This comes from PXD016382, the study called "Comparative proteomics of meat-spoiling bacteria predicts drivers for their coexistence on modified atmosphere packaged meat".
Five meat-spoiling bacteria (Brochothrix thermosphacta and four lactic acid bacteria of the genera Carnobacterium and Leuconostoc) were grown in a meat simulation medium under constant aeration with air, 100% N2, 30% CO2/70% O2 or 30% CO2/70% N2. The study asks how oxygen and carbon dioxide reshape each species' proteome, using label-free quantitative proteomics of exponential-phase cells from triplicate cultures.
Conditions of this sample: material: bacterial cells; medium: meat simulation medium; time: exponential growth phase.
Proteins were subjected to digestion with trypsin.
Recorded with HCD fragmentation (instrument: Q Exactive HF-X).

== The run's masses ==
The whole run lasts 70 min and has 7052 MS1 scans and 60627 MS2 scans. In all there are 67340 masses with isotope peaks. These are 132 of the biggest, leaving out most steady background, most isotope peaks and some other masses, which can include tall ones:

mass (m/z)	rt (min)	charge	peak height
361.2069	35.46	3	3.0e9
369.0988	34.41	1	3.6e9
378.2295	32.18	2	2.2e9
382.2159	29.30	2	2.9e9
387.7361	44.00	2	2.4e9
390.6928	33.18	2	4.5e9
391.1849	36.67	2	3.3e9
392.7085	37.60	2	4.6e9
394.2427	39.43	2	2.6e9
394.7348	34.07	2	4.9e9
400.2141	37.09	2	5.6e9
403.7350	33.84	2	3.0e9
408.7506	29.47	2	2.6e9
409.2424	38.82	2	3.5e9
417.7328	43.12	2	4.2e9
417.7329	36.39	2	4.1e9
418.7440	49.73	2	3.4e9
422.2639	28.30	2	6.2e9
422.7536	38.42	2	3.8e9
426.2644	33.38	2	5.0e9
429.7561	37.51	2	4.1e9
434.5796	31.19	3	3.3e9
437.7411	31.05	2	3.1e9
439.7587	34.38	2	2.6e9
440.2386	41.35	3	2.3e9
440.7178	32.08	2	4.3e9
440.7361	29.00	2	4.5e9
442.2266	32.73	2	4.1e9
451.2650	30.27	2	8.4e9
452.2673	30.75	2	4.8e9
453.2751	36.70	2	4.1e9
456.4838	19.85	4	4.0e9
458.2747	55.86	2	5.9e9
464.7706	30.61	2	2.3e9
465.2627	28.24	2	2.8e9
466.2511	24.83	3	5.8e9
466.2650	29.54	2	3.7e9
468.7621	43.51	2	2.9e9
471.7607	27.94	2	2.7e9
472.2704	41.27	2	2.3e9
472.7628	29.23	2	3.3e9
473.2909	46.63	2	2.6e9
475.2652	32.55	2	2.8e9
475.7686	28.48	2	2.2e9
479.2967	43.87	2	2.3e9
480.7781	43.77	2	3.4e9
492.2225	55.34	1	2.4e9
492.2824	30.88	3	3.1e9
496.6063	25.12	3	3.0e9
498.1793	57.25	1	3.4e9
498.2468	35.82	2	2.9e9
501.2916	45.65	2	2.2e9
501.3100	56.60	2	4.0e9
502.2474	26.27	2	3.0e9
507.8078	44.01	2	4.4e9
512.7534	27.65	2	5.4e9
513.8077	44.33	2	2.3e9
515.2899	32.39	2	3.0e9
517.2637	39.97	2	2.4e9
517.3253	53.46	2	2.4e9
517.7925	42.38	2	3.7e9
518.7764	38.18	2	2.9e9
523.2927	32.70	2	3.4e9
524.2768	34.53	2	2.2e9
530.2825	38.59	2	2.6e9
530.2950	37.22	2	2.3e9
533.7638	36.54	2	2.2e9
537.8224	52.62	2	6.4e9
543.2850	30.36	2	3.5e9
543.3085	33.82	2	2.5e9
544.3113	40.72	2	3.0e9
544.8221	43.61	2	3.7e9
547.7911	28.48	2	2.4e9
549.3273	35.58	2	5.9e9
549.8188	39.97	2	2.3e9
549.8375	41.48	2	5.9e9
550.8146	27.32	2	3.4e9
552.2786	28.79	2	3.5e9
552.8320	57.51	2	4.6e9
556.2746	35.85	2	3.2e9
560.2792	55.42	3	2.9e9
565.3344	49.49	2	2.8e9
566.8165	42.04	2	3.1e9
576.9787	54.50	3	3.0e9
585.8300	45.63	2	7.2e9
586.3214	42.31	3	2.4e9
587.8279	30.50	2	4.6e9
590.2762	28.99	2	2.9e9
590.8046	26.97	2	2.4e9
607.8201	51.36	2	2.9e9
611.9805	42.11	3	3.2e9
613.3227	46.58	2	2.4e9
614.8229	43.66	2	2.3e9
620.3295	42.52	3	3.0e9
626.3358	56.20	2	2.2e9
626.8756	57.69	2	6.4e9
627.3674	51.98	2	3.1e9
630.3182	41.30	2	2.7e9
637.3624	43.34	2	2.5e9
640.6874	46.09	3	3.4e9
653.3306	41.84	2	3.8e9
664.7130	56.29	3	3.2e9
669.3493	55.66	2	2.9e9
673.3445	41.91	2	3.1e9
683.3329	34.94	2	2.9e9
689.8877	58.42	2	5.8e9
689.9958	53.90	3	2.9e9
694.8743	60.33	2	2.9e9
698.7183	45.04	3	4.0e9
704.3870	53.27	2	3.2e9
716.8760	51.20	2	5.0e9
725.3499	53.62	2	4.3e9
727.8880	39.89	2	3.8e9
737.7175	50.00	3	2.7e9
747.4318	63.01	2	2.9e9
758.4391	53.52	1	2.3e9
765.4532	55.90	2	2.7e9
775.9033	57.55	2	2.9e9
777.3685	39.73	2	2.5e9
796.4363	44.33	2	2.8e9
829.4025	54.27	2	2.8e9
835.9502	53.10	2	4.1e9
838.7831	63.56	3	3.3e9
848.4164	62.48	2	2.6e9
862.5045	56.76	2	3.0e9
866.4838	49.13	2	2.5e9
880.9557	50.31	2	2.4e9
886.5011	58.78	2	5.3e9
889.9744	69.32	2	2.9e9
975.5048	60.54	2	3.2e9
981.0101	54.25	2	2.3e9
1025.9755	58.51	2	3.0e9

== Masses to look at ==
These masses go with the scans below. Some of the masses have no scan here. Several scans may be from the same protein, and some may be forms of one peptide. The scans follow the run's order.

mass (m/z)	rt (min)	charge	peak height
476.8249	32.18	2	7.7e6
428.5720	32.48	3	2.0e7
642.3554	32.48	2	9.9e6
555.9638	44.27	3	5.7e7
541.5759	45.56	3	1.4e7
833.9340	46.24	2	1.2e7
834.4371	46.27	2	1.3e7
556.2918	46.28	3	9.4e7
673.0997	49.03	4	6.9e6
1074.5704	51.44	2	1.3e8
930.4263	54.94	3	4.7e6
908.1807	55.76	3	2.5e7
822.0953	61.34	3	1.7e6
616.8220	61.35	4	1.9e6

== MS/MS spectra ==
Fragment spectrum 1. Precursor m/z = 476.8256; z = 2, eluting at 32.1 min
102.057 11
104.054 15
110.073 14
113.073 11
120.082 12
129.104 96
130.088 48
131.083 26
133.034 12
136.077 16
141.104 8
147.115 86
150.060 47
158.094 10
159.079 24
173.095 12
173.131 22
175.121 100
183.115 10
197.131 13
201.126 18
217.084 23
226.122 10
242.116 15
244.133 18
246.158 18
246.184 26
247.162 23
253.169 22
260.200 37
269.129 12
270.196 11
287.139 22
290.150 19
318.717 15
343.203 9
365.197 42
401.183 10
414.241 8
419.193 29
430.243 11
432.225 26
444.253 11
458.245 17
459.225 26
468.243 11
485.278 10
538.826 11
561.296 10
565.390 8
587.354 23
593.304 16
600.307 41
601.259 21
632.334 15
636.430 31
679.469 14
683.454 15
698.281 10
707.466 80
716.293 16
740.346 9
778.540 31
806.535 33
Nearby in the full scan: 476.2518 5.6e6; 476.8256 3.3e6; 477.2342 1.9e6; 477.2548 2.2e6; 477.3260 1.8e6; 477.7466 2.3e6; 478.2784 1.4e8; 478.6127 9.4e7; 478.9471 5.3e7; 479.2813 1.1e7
Peaks accounted for:
y1: 147.115
y2: 246.184
y7: 683.454
b2: 270.196
b5: 565.390
b6: 636.430
b6²⁺: 318.717
b7: 707.466
b8: 806.535
y1-H2O: 129.104
y1-NH3: 130.088
b2-NH3: 253.169
a7: 679.469
a8: 778.540
Putative peptide: IRPVVAAVK
ID confidence: confident
From: DNA-directed RNA polymerase subunit beta (rpoB, A0AB35G0Y6)

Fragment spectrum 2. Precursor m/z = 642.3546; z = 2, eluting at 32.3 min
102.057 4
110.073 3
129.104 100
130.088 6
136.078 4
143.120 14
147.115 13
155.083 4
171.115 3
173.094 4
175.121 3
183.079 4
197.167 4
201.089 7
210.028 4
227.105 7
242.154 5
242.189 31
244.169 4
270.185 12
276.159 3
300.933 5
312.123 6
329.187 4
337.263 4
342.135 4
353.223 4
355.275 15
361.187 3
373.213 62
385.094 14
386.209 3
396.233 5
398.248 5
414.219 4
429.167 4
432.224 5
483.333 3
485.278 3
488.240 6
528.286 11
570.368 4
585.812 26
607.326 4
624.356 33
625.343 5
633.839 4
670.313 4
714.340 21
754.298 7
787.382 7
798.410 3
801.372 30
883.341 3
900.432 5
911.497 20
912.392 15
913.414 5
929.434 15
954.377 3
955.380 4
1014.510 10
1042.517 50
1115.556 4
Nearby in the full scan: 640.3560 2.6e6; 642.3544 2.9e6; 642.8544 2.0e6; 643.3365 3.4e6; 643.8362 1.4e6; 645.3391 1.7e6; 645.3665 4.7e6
Peaks accounted for:
y1: 147.115
y2: 276.159
y3: 373.213
y4: 488.240
y6: 714.340
y7: 801.372
y8: 929.434
y9: 1042.517
y10²⁺: 585.812
b2: 242.189
b3: 355.275
b4: 483.333
b5: 570.368
b8: 911.497
y1-H2O: 129.104
y1-NH3: 130.088
b3-H2O: 337.263
prec-NH3²⁺: 633.839
internal PE: 227.105
internal IQ: 242.154
internal IQS: 329.187
internal PED: 342.135
internal SPED: 429.167
imm E: 102.057
Putative peptide: IKIQSPEDPEK
ID confidence: confident
From: DNA-directed RNA polymerase subunit beta (rpoB, A0AB35G0Y6)

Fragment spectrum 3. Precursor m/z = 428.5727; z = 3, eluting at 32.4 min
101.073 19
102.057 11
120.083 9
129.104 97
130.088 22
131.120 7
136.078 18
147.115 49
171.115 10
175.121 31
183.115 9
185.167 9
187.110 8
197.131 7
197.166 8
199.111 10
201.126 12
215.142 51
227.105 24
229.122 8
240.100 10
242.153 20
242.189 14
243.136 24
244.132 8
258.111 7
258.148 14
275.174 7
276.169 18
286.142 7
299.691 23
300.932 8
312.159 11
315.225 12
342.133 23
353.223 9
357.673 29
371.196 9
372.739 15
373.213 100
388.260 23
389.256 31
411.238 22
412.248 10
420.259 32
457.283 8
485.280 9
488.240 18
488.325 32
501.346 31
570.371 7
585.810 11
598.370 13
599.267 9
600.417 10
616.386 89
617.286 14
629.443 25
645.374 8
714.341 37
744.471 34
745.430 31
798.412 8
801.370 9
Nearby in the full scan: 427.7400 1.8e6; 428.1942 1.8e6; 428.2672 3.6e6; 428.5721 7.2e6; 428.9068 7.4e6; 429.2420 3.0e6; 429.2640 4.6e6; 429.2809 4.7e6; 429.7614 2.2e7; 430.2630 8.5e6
The same neutral mass as scan 2, at another charge and at about the same time. Recurring here: that scan's b2, b5, y1, y3, y4, y6, y7 and y10²⁺.
Peaks accounted for:
y1: 147.115
y3: 373.213
y3²⁺: 187.110
y4: 488.240
y5: 617.286
y6: 714.341
y6²⁺: 357.673
y7: 801.370
y10²⁺: 585.810
b2: 242.189
b5: 570.371
y1-H2O: 129.104
y1-NH3: 130.088
y2-H2O: 258.148
internal PED: 342.133
internal KIQS: 457.283
imm Q: 101.073
imm E: 102.057
Putative peptide: IKIQSPEDPEK
ID confidence: confident
From: DNA-directed RNA polymerase subunit beta (rpoB, A0AB35G0Y6)

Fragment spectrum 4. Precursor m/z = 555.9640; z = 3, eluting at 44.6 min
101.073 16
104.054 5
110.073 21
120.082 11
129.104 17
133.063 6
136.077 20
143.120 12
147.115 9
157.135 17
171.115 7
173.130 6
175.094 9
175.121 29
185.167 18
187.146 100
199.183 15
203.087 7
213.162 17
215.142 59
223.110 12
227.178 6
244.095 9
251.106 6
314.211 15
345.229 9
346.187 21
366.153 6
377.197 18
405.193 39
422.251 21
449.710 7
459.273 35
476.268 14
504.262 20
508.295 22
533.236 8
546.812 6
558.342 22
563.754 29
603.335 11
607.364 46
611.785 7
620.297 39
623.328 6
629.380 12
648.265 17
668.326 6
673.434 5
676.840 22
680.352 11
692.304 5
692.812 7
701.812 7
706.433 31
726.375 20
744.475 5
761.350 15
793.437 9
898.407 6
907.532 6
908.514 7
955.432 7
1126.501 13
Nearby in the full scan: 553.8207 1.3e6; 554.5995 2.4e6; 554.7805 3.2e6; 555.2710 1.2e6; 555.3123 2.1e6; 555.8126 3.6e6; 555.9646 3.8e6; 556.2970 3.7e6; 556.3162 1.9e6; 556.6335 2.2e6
Peaks accounted for:
y1: 175.121
y4: 533.236
y5: 648.265
y6: 761.350
y7: 898.407
y7²⁺: 449.710
y8: 955.432
y10: 1126.501
y10²⁺: 563.754
y11²⁺: 620.297
y12²⁺: 676.840
y13²⁺: 726.375
b2: 215.142
b3: 314.211
y11-NH3²⁺: 611.785
y12-NH3²⁺: 668.326
b13-NH3²⁺: 680.352
a2: 187.146
internal IG-CO: 143.120
internal IG: 171.115
internal LV-CO: 185.167
internal LI-CO: 199.183
internal LV: 213.162
internal LI: 227.178
internal EN: 244.095
internal GNGH: 366.153
imm H: 110.073
Putative peptide: TLVLIGNGHIDENDR
ID confidence: confident
From: DNA-directed RNA polymerase subunit beta (rpoB, A0AB35G0Y6)
Likely interfering peptide: KAM[Oxidation]YLGIDQAVIGNR [z=3] - y3 346.187, y4 459.273, y5 558.342, b5 623.328, y6 629.380, b7 793.437

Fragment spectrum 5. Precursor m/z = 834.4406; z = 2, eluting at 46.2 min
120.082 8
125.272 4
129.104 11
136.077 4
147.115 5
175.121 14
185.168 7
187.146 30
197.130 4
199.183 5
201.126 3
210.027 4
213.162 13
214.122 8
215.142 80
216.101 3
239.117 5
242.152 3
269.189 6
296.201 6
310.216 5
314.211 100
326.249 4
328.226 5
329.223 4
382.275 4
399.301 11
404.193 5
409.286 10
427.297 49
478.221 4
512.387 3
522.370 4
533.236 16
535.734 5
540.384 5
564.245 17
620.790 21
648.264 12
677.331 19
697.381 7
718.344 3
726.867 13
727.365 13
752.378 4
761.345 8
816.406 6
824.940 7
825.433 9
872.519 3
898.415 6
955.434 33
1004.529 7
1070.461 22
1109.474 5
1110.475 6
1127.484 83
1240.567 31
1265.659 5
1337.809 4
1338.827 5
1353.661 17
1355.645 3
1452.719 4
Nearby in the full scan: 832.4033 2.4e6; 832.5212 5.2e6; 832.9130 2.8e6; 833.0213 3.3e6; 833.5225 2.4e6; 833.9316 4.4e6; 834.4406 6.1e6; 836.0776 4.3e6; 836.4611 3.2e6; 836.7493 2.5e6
Peaks accounted for:
y1: 175.121
y3: 404.193
y4: 533.236
y5: 648.264
y6: 761.345
y7: 898.415
y8: 955.434
y8²⁺: 478.221
y9: 1070.461
y9²⁺: 535.734
y10: 1127.484
y10²⁺: 564.245
y11: 1240.567
y11²⁺: 620.790
y12: 1353.661
y12²⁺: 677.331
y13: 1452.719
y13²⁺: 726.867
b2: 215.142
b3: 314.211
b4: 427.297
b5: 540.384
y10-H2O: 1109.474
b2-H2O: 197.130
b3-H2O: 296.201
b4-H2O: 409.286
b5-H2O: 522.370
a2: 187.146
a4: 399.301
a5: 512.387
internal LV-CO: 185.168
internal LV: 213.162
internal LVL: 326.249
y13²⁺ isotope: 727.365
y10-H2O isotope: 1110.475
Putative peptide: TLVLIGN[Deamidated]GHIDENDR at M+1
ID confidence: fairly confident
From: DNA-directed RNA polymerase subunit beta (rpoB, A0AB35G0Y6)

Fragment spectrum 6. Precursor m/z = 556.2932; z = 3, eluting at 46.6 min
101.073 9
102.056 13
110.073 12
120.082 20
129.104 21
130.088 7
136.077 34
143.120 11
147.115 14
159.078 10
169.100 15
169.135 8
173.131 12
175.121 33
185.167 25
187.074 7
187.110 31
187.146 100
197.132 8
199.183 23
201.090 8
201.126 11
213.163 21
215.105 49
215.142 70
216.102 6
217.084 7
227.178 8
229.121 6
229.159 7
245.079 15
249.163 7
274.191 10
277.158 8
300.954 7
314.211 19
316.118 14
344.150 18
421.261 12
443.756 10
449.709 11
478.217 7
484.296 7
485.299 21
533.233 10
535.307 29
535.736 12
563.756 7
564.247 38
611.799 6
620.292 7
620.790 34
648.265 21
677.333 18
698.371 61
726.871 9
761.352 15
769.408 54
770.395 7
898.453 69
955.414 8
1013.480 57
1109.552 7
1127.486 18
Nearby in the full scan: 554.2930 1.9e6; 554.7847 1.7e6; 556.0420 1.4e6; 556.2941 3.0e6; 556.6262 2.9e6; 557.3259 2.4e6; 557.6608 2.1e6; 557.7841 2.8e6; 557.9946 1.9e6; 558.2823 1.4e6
Compared with scan 4, the neutral mass is about 0.99 Da heavier. Shared peaks include that scan's b2, b3, y1, y4, y5, y6 and y7²⁺. Moved by the same mass, divided by the ion's charge: scan 4's y10 to 1127.486, y10²⁺ to 564.247, y11²⁺ to 620.790, y12²⁺ to 677.333, y13²⁺ to 726.871.
Peaks accounted for:
y1: 175.121
y4: 533.233
y5: 648.265
y6: 761.352
y7²⁺: 449.709
y8²⁺: 478.217
y9²⁺: 535.736
y10: 1127.486
y10²⁺: 564.247
y11²⁺: 620.790
y12²⁺: 677.333
y13²⁺: 726.871
b2: 215.142
b3: 314.211
b2-H2O: 197.132
a2: 187.146
imm E: 102.056
imm H: 110.073
Putative peptide: TLVLIGN[Deamidated]GHIDENDR
ID confidence: confident
From: DNA-directed RNA polymerase subunit beta (rpoB, A0AB35G0Y6)

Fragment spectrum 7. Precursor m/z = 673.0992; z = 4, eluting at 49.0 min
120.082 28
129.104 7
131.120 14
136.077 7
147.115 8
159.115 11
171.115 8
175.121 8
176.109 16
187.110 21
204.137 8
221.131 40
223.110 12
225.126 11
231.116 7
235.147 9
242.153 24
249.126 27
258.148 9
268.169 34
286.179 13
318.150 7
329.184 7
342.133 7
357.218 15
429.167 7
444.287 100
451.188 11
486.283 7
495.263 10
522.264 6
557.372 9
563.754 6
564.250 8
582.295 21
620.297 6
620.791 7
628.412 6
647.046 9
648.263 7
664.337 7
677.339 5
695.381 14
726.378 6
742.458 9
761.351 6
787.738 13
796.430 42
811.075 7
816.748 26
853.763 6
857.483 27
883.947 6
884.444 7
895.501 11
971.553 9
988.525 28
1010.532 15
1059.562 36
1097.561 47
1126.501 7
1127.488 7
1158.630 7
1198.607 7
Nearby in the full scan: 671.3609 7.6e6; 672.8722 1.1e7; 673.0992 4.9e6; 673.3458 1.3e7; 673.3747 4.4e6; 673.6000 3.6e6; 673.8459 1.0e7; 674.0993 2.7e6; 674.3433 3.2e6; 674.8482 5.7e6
Relative to scan 4, this peptide measures about 1023.50 Da heavier. Shared peaks include scan 4's y1, y5, y6, y10, y10²⁺, y11²⁺ and y13²⁺.
Peaks accounted for:
y1: 175.121
y5: 648.263
y6: 761.351
y10: 1126.501
y10²⁺: 563.754
y11²⁺: 620.297
y13²⁺: 726.378
y18²⁺: 1010.532
y21³⁺: 787.738
y22³⁺: 816.748
b2: 242.153
b3: 329.184
b2-NH3: 225.126
y10²⁺ isotope: 564.250
Putative peptide: IQSPEDPEKTLVLIGNGHIDENDR
ID confidence: fairly confident
From: DNA-directed RNA polymerase subunit beta (rpoB, A0AB35G0Y6)
Likely interfering peptide: VSVAMDNAIPSIK [z=2] - y1 147.115, b2 187.110, b3 286.179, b4 357.218, y4 444.287, y5 557.372, y6 628.412, y7 742.458, y8 857.483, y9 988.525, y10 1059.562, y11 1158.630

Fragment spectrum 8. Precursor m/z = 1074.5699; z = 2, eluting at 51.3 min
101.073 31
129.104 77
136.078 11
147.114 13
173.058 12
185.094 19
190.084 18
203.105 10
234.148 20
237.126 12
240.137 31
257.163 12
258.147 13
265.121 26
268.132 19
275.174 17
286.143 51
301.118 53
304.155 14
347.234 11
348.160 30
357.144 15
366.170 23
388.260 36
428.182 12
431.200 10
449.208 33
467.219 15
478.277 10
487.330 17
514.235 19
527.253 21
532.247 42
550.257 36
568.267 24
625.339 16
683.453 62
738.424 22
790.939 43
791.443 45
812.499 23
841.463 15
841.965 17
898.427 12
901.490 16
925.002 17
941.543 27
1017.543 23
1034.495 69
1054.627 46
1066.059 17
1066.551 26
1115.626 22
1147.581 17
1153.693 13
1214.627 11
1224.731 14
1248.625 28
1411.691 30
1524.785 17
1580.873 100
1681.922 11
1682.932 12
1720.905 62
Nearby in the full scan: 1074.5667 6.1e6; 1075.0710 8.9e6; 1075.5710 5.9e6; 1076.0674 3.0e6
Peaks accounted for:
y1: 147.114
y2: 275.174
y3: 388.260
y4: 487.330
y6: 683.453
y7: 812.499
y8: 941.543
y9: 1054.627
y10: 1153.693
y11: 1224.731
y15: 1580.873
y15²⁺: 790.939
y16: 1681.922
y16²⁺: 841.463
b2: 203.105
b3: 304.155
b4: 467.219
b5: 568.267
y1-H2O: 129.104
y2-H2O: 257.163
y2-NH3: 258.147
b2-H2O: 185.094
b3-H2O: 286.143
b4-H2O: 449.208
b5-H2O: 550.257
prec-NH3²⁺: 1066.059
internal GD: 173.058
internal TY-CO: 237.126
internal TY: 265.121
internal TTY-H2O: 348.160
internal PSGD: 357.144
internal TTY: 366.170
internal PSGDA: 428.182
internal PSGDAV: 527.253
imm Q: 101.073
imm Y: 136.078
y15²⁺ isotope: 791.443
y16²⁺ isotope: 841.965
prec-NH3²⁺ isotope: 1066.551
y16 isotope: 1682.932
Putative peptide: TTTYTPSGDAVLEEPVVLQK
ID confidence: confident
From: DNA-directed RNA polymerase subunit beta (rpoB, A0AB35G0Y6)

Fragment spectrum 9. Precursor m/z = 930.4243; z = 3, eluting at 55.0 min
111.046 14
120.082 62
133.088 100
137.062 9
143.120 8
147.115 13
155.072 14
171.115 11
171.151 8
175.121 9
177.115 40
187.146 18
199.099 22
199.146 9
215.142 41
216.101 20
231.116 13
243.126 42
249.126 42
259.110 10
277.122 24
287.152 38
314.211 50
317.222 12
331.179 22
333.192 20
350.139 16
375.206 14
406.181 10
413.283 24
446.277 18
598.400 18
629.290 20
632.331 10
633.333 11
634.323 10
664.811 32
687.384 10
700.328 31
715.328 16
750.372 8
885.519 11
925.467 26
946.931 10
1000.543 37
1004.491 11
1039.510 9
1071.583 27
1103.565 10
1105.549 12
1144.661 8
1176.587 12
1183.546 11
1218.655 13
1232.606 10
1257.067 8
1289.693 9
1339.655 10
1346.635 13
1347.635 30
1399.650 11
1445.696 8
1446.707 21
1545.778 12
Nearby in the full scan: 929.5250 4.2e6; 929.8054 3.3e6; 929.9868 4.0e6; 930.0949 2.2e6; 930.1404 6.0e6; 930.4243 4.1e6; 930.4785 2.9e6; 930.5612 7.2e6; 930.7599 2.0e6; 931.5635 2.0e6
Peaks accounted for:
y1: 147.115
y6: 715.328
y8: 925.467
y9: 1039.510
y16²⁺: 946.931
y21²⁺: 1183.546
y22²⁺: 1257.067
b2: 277.122
b2-H2O: 259.110
b3-H2O: 406.181
a2: 249.126
imm F: 120.082
Putative peptide: EFFGSSQ[Deamidated]LSQFM[Oxidation]DQTNPLGEMNHK
ID confidence: leaning
Also possible: EFFGSSQLSQFM[Oxidation]DQTNPLGEMNHK at M+1 [doubtful]; EFFGSSQLSQFM[Oxidation]DQ[Deamidated]TNPLGEMNHK [doubtful]; EFFGSSQLSQ[Deamidated]FM[Oxidation]DQTNPLGEMNHK [doubtful]
From: DNA-directed RNA polymerase subunit beta (rpoB, A0AB35G0Y6), if the peptide is right

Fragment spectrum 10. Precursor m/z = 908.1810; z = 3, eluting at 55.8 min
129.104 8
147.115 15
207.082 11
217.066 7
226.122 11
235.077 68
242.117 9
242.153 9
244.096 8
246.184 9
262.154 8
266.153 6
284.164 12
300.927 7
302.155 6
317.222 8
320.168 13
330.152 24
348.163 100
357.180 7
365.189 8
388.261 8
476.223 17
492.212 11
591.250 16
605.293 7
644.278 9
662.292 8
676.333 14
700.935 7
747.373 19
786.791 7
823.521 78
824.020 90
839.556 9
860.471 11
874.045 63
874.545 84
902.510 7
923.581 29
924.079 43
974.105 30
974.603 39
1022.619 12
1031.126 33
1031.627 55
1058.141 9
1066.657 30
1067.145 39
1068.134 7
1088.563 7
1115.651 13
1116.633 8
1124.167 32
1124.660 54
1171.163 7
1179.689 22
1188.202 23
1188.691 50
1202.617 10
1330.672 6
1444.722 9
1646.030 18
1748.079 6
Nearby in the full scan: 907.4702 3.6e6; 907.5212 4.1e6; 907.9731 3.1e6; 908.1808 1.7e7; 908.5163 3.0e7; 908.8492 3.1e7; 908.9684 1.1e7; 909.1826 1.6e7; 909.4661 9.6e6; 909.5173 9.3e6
Peaks accounted for:
y1: 147.115
y2: 246.184
y3: 317.222
y4: 388.261
y8: 839.556
y15: 1646.030
y15²⁺: 823.521
y16²⁺: 874.045
y17²⁺: 923.581
y18²⁺: 974.105
y19²⁺: 1031.126
y21²⁺: 1124.167
b2: 235.077
b3: 348.163
b4: 476.223
b5: 591.250
b6: 662.292
y1-H2O: 129.104
y19-NH3²⁺: 1022.619
y20-NH3²⁺: 1058.141
y21-NH3²⁺: 1115.651
b2-H2O: 217.066
b3-CH4SO: 284.164
b3-H2O: 330.152
b6-H2O: 644.278
a2: 207.082
a3: 320.168
prec-NH3³⁺: 902.510
internal PQ: 226.122
internal IQ: 242.153
internal QD: 244.096
internal IQD: 357.180
y15²⁺ isotope: 824.020
y16²⁺ isotope: 874.545
y17²⁺ isotope: 924.079
y18²⁺ isotope: 974.603
y19²⁺ isotope: 1031.627
y21²⁺ isotope: 1124.660
Putative peptide: M[Oxidation]SIQDANTVTPQQLINIRPVVAAVK
ID confidence: confident
From: DNA-directed RNA polymerase subunit beta (rpoB, A0AB35G0Y6)

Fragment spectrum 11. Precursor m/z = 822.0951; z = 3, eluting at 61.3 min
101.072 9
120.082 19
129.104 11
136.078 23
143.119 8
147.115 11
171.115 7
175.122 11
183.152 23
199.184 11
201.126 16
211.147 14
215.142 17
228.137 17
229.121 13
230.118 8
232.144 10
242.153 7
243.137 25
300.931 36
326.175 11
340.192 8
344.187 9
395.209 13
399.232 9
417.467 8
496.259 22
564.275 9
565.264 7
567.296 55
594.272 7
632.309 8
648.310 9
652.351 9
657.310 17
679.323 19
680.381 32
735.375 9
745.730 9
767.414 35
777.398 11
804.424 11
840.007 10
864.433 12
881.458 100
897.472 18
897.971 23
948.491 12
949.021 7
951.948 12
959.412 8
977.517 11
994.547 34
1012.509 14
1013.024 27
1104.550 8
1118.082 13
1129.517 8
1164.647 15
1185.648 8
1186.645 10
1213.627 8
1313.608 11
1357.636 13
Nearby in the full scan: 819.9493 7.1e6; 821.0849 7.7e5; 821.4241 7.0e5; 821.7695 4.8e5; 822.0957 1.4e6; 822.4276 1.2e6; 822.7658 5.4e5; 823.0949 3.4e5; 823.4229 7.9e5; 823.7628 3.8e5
Peaks accounted for:
y1: 175.122
y2: 232.144
y3: 395.209
y4: 496.259
y5: 567.296
y6: 680.381
y7: 767.414
y8: 881.458
y9: 994.547
y11: 1164.647
b2: 229.121
b3: 326.175
b13: 1357.636
y8-NH3: 864.433
y9-NH3: 977.517
a2: 201.126
internal IG-CO: 143.119
internal IG: 171.115
internal PI-CO: 183.152
internal PI: 211.147
internal NI: 228.137
imm Y: 136.078
Putative peptide: IDPIETPEGPNIGLINSLATYGR with an aluminium ion in place of three protons (+23.958 Da); the site is not settled
ID confidence: fairly confident
From: DNA-directed RNA polymerase subunit beta (rpoB, A0AB35G0Y6)

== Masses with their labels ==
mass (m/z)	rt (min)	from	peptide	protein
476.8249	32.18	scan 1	IRPVVAAVK	rpoB
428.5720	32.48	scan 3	IKIQSPEDPEK	rpoB
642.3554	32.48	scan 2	IKIQSPEDPEK	rpoB
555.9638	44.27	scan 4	TLVLIGNGHIDENDR	rpoB
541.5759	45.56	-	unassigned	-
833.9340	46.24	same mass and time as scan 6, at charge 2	TLVLIGN[Deamidated]GHIDENDR	rpoB
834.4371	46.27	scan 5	TLVLIGN[Deamidated]GHIDENDR at M+1	rpoB
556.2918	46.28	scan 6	TLVLIGN[Deamidated]GHIDENDR	rpoB
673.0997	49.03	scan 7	IQSPEDPEKTLVLIGNGHIDENDR	rpoB
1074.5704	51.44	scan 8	TTTYTPSGDAVLEEPVVLQK	rpoB
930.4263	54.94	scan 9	EFFGSSQ[Deamidated]LSQFM[Oxidation]DQTNPLGEMNHK (uncertain)	rpoB, if the peptide is right
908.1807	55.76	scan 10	M[Oxidation]SIQDANTVTPQQLINIRPVVAAVK	rpoB
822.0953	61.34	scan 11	IDPIETPEGPNIGLINSLATYGR plus an aluminium ion in place of three protons (+23.958 Da), site not determined	rpoB
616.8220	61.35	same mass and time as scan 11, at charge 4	IDPIETPEGPNIGLINSLATYGR plus an aluminium ion in place of three protons (+23.958 Da), site not determined	rpoB

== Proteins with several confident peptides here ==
- Scans 1, 2, 3, 4, 5, 6, 7, 8, 10 and 11: 7 peptides of DNA-directed RNA polymerase subunit beta (rpoB, A0AB35G0Y6). These scans cover residues 335-380, 441-465 and 520-542 of its 1204 residues. Scan 9 may belong here too.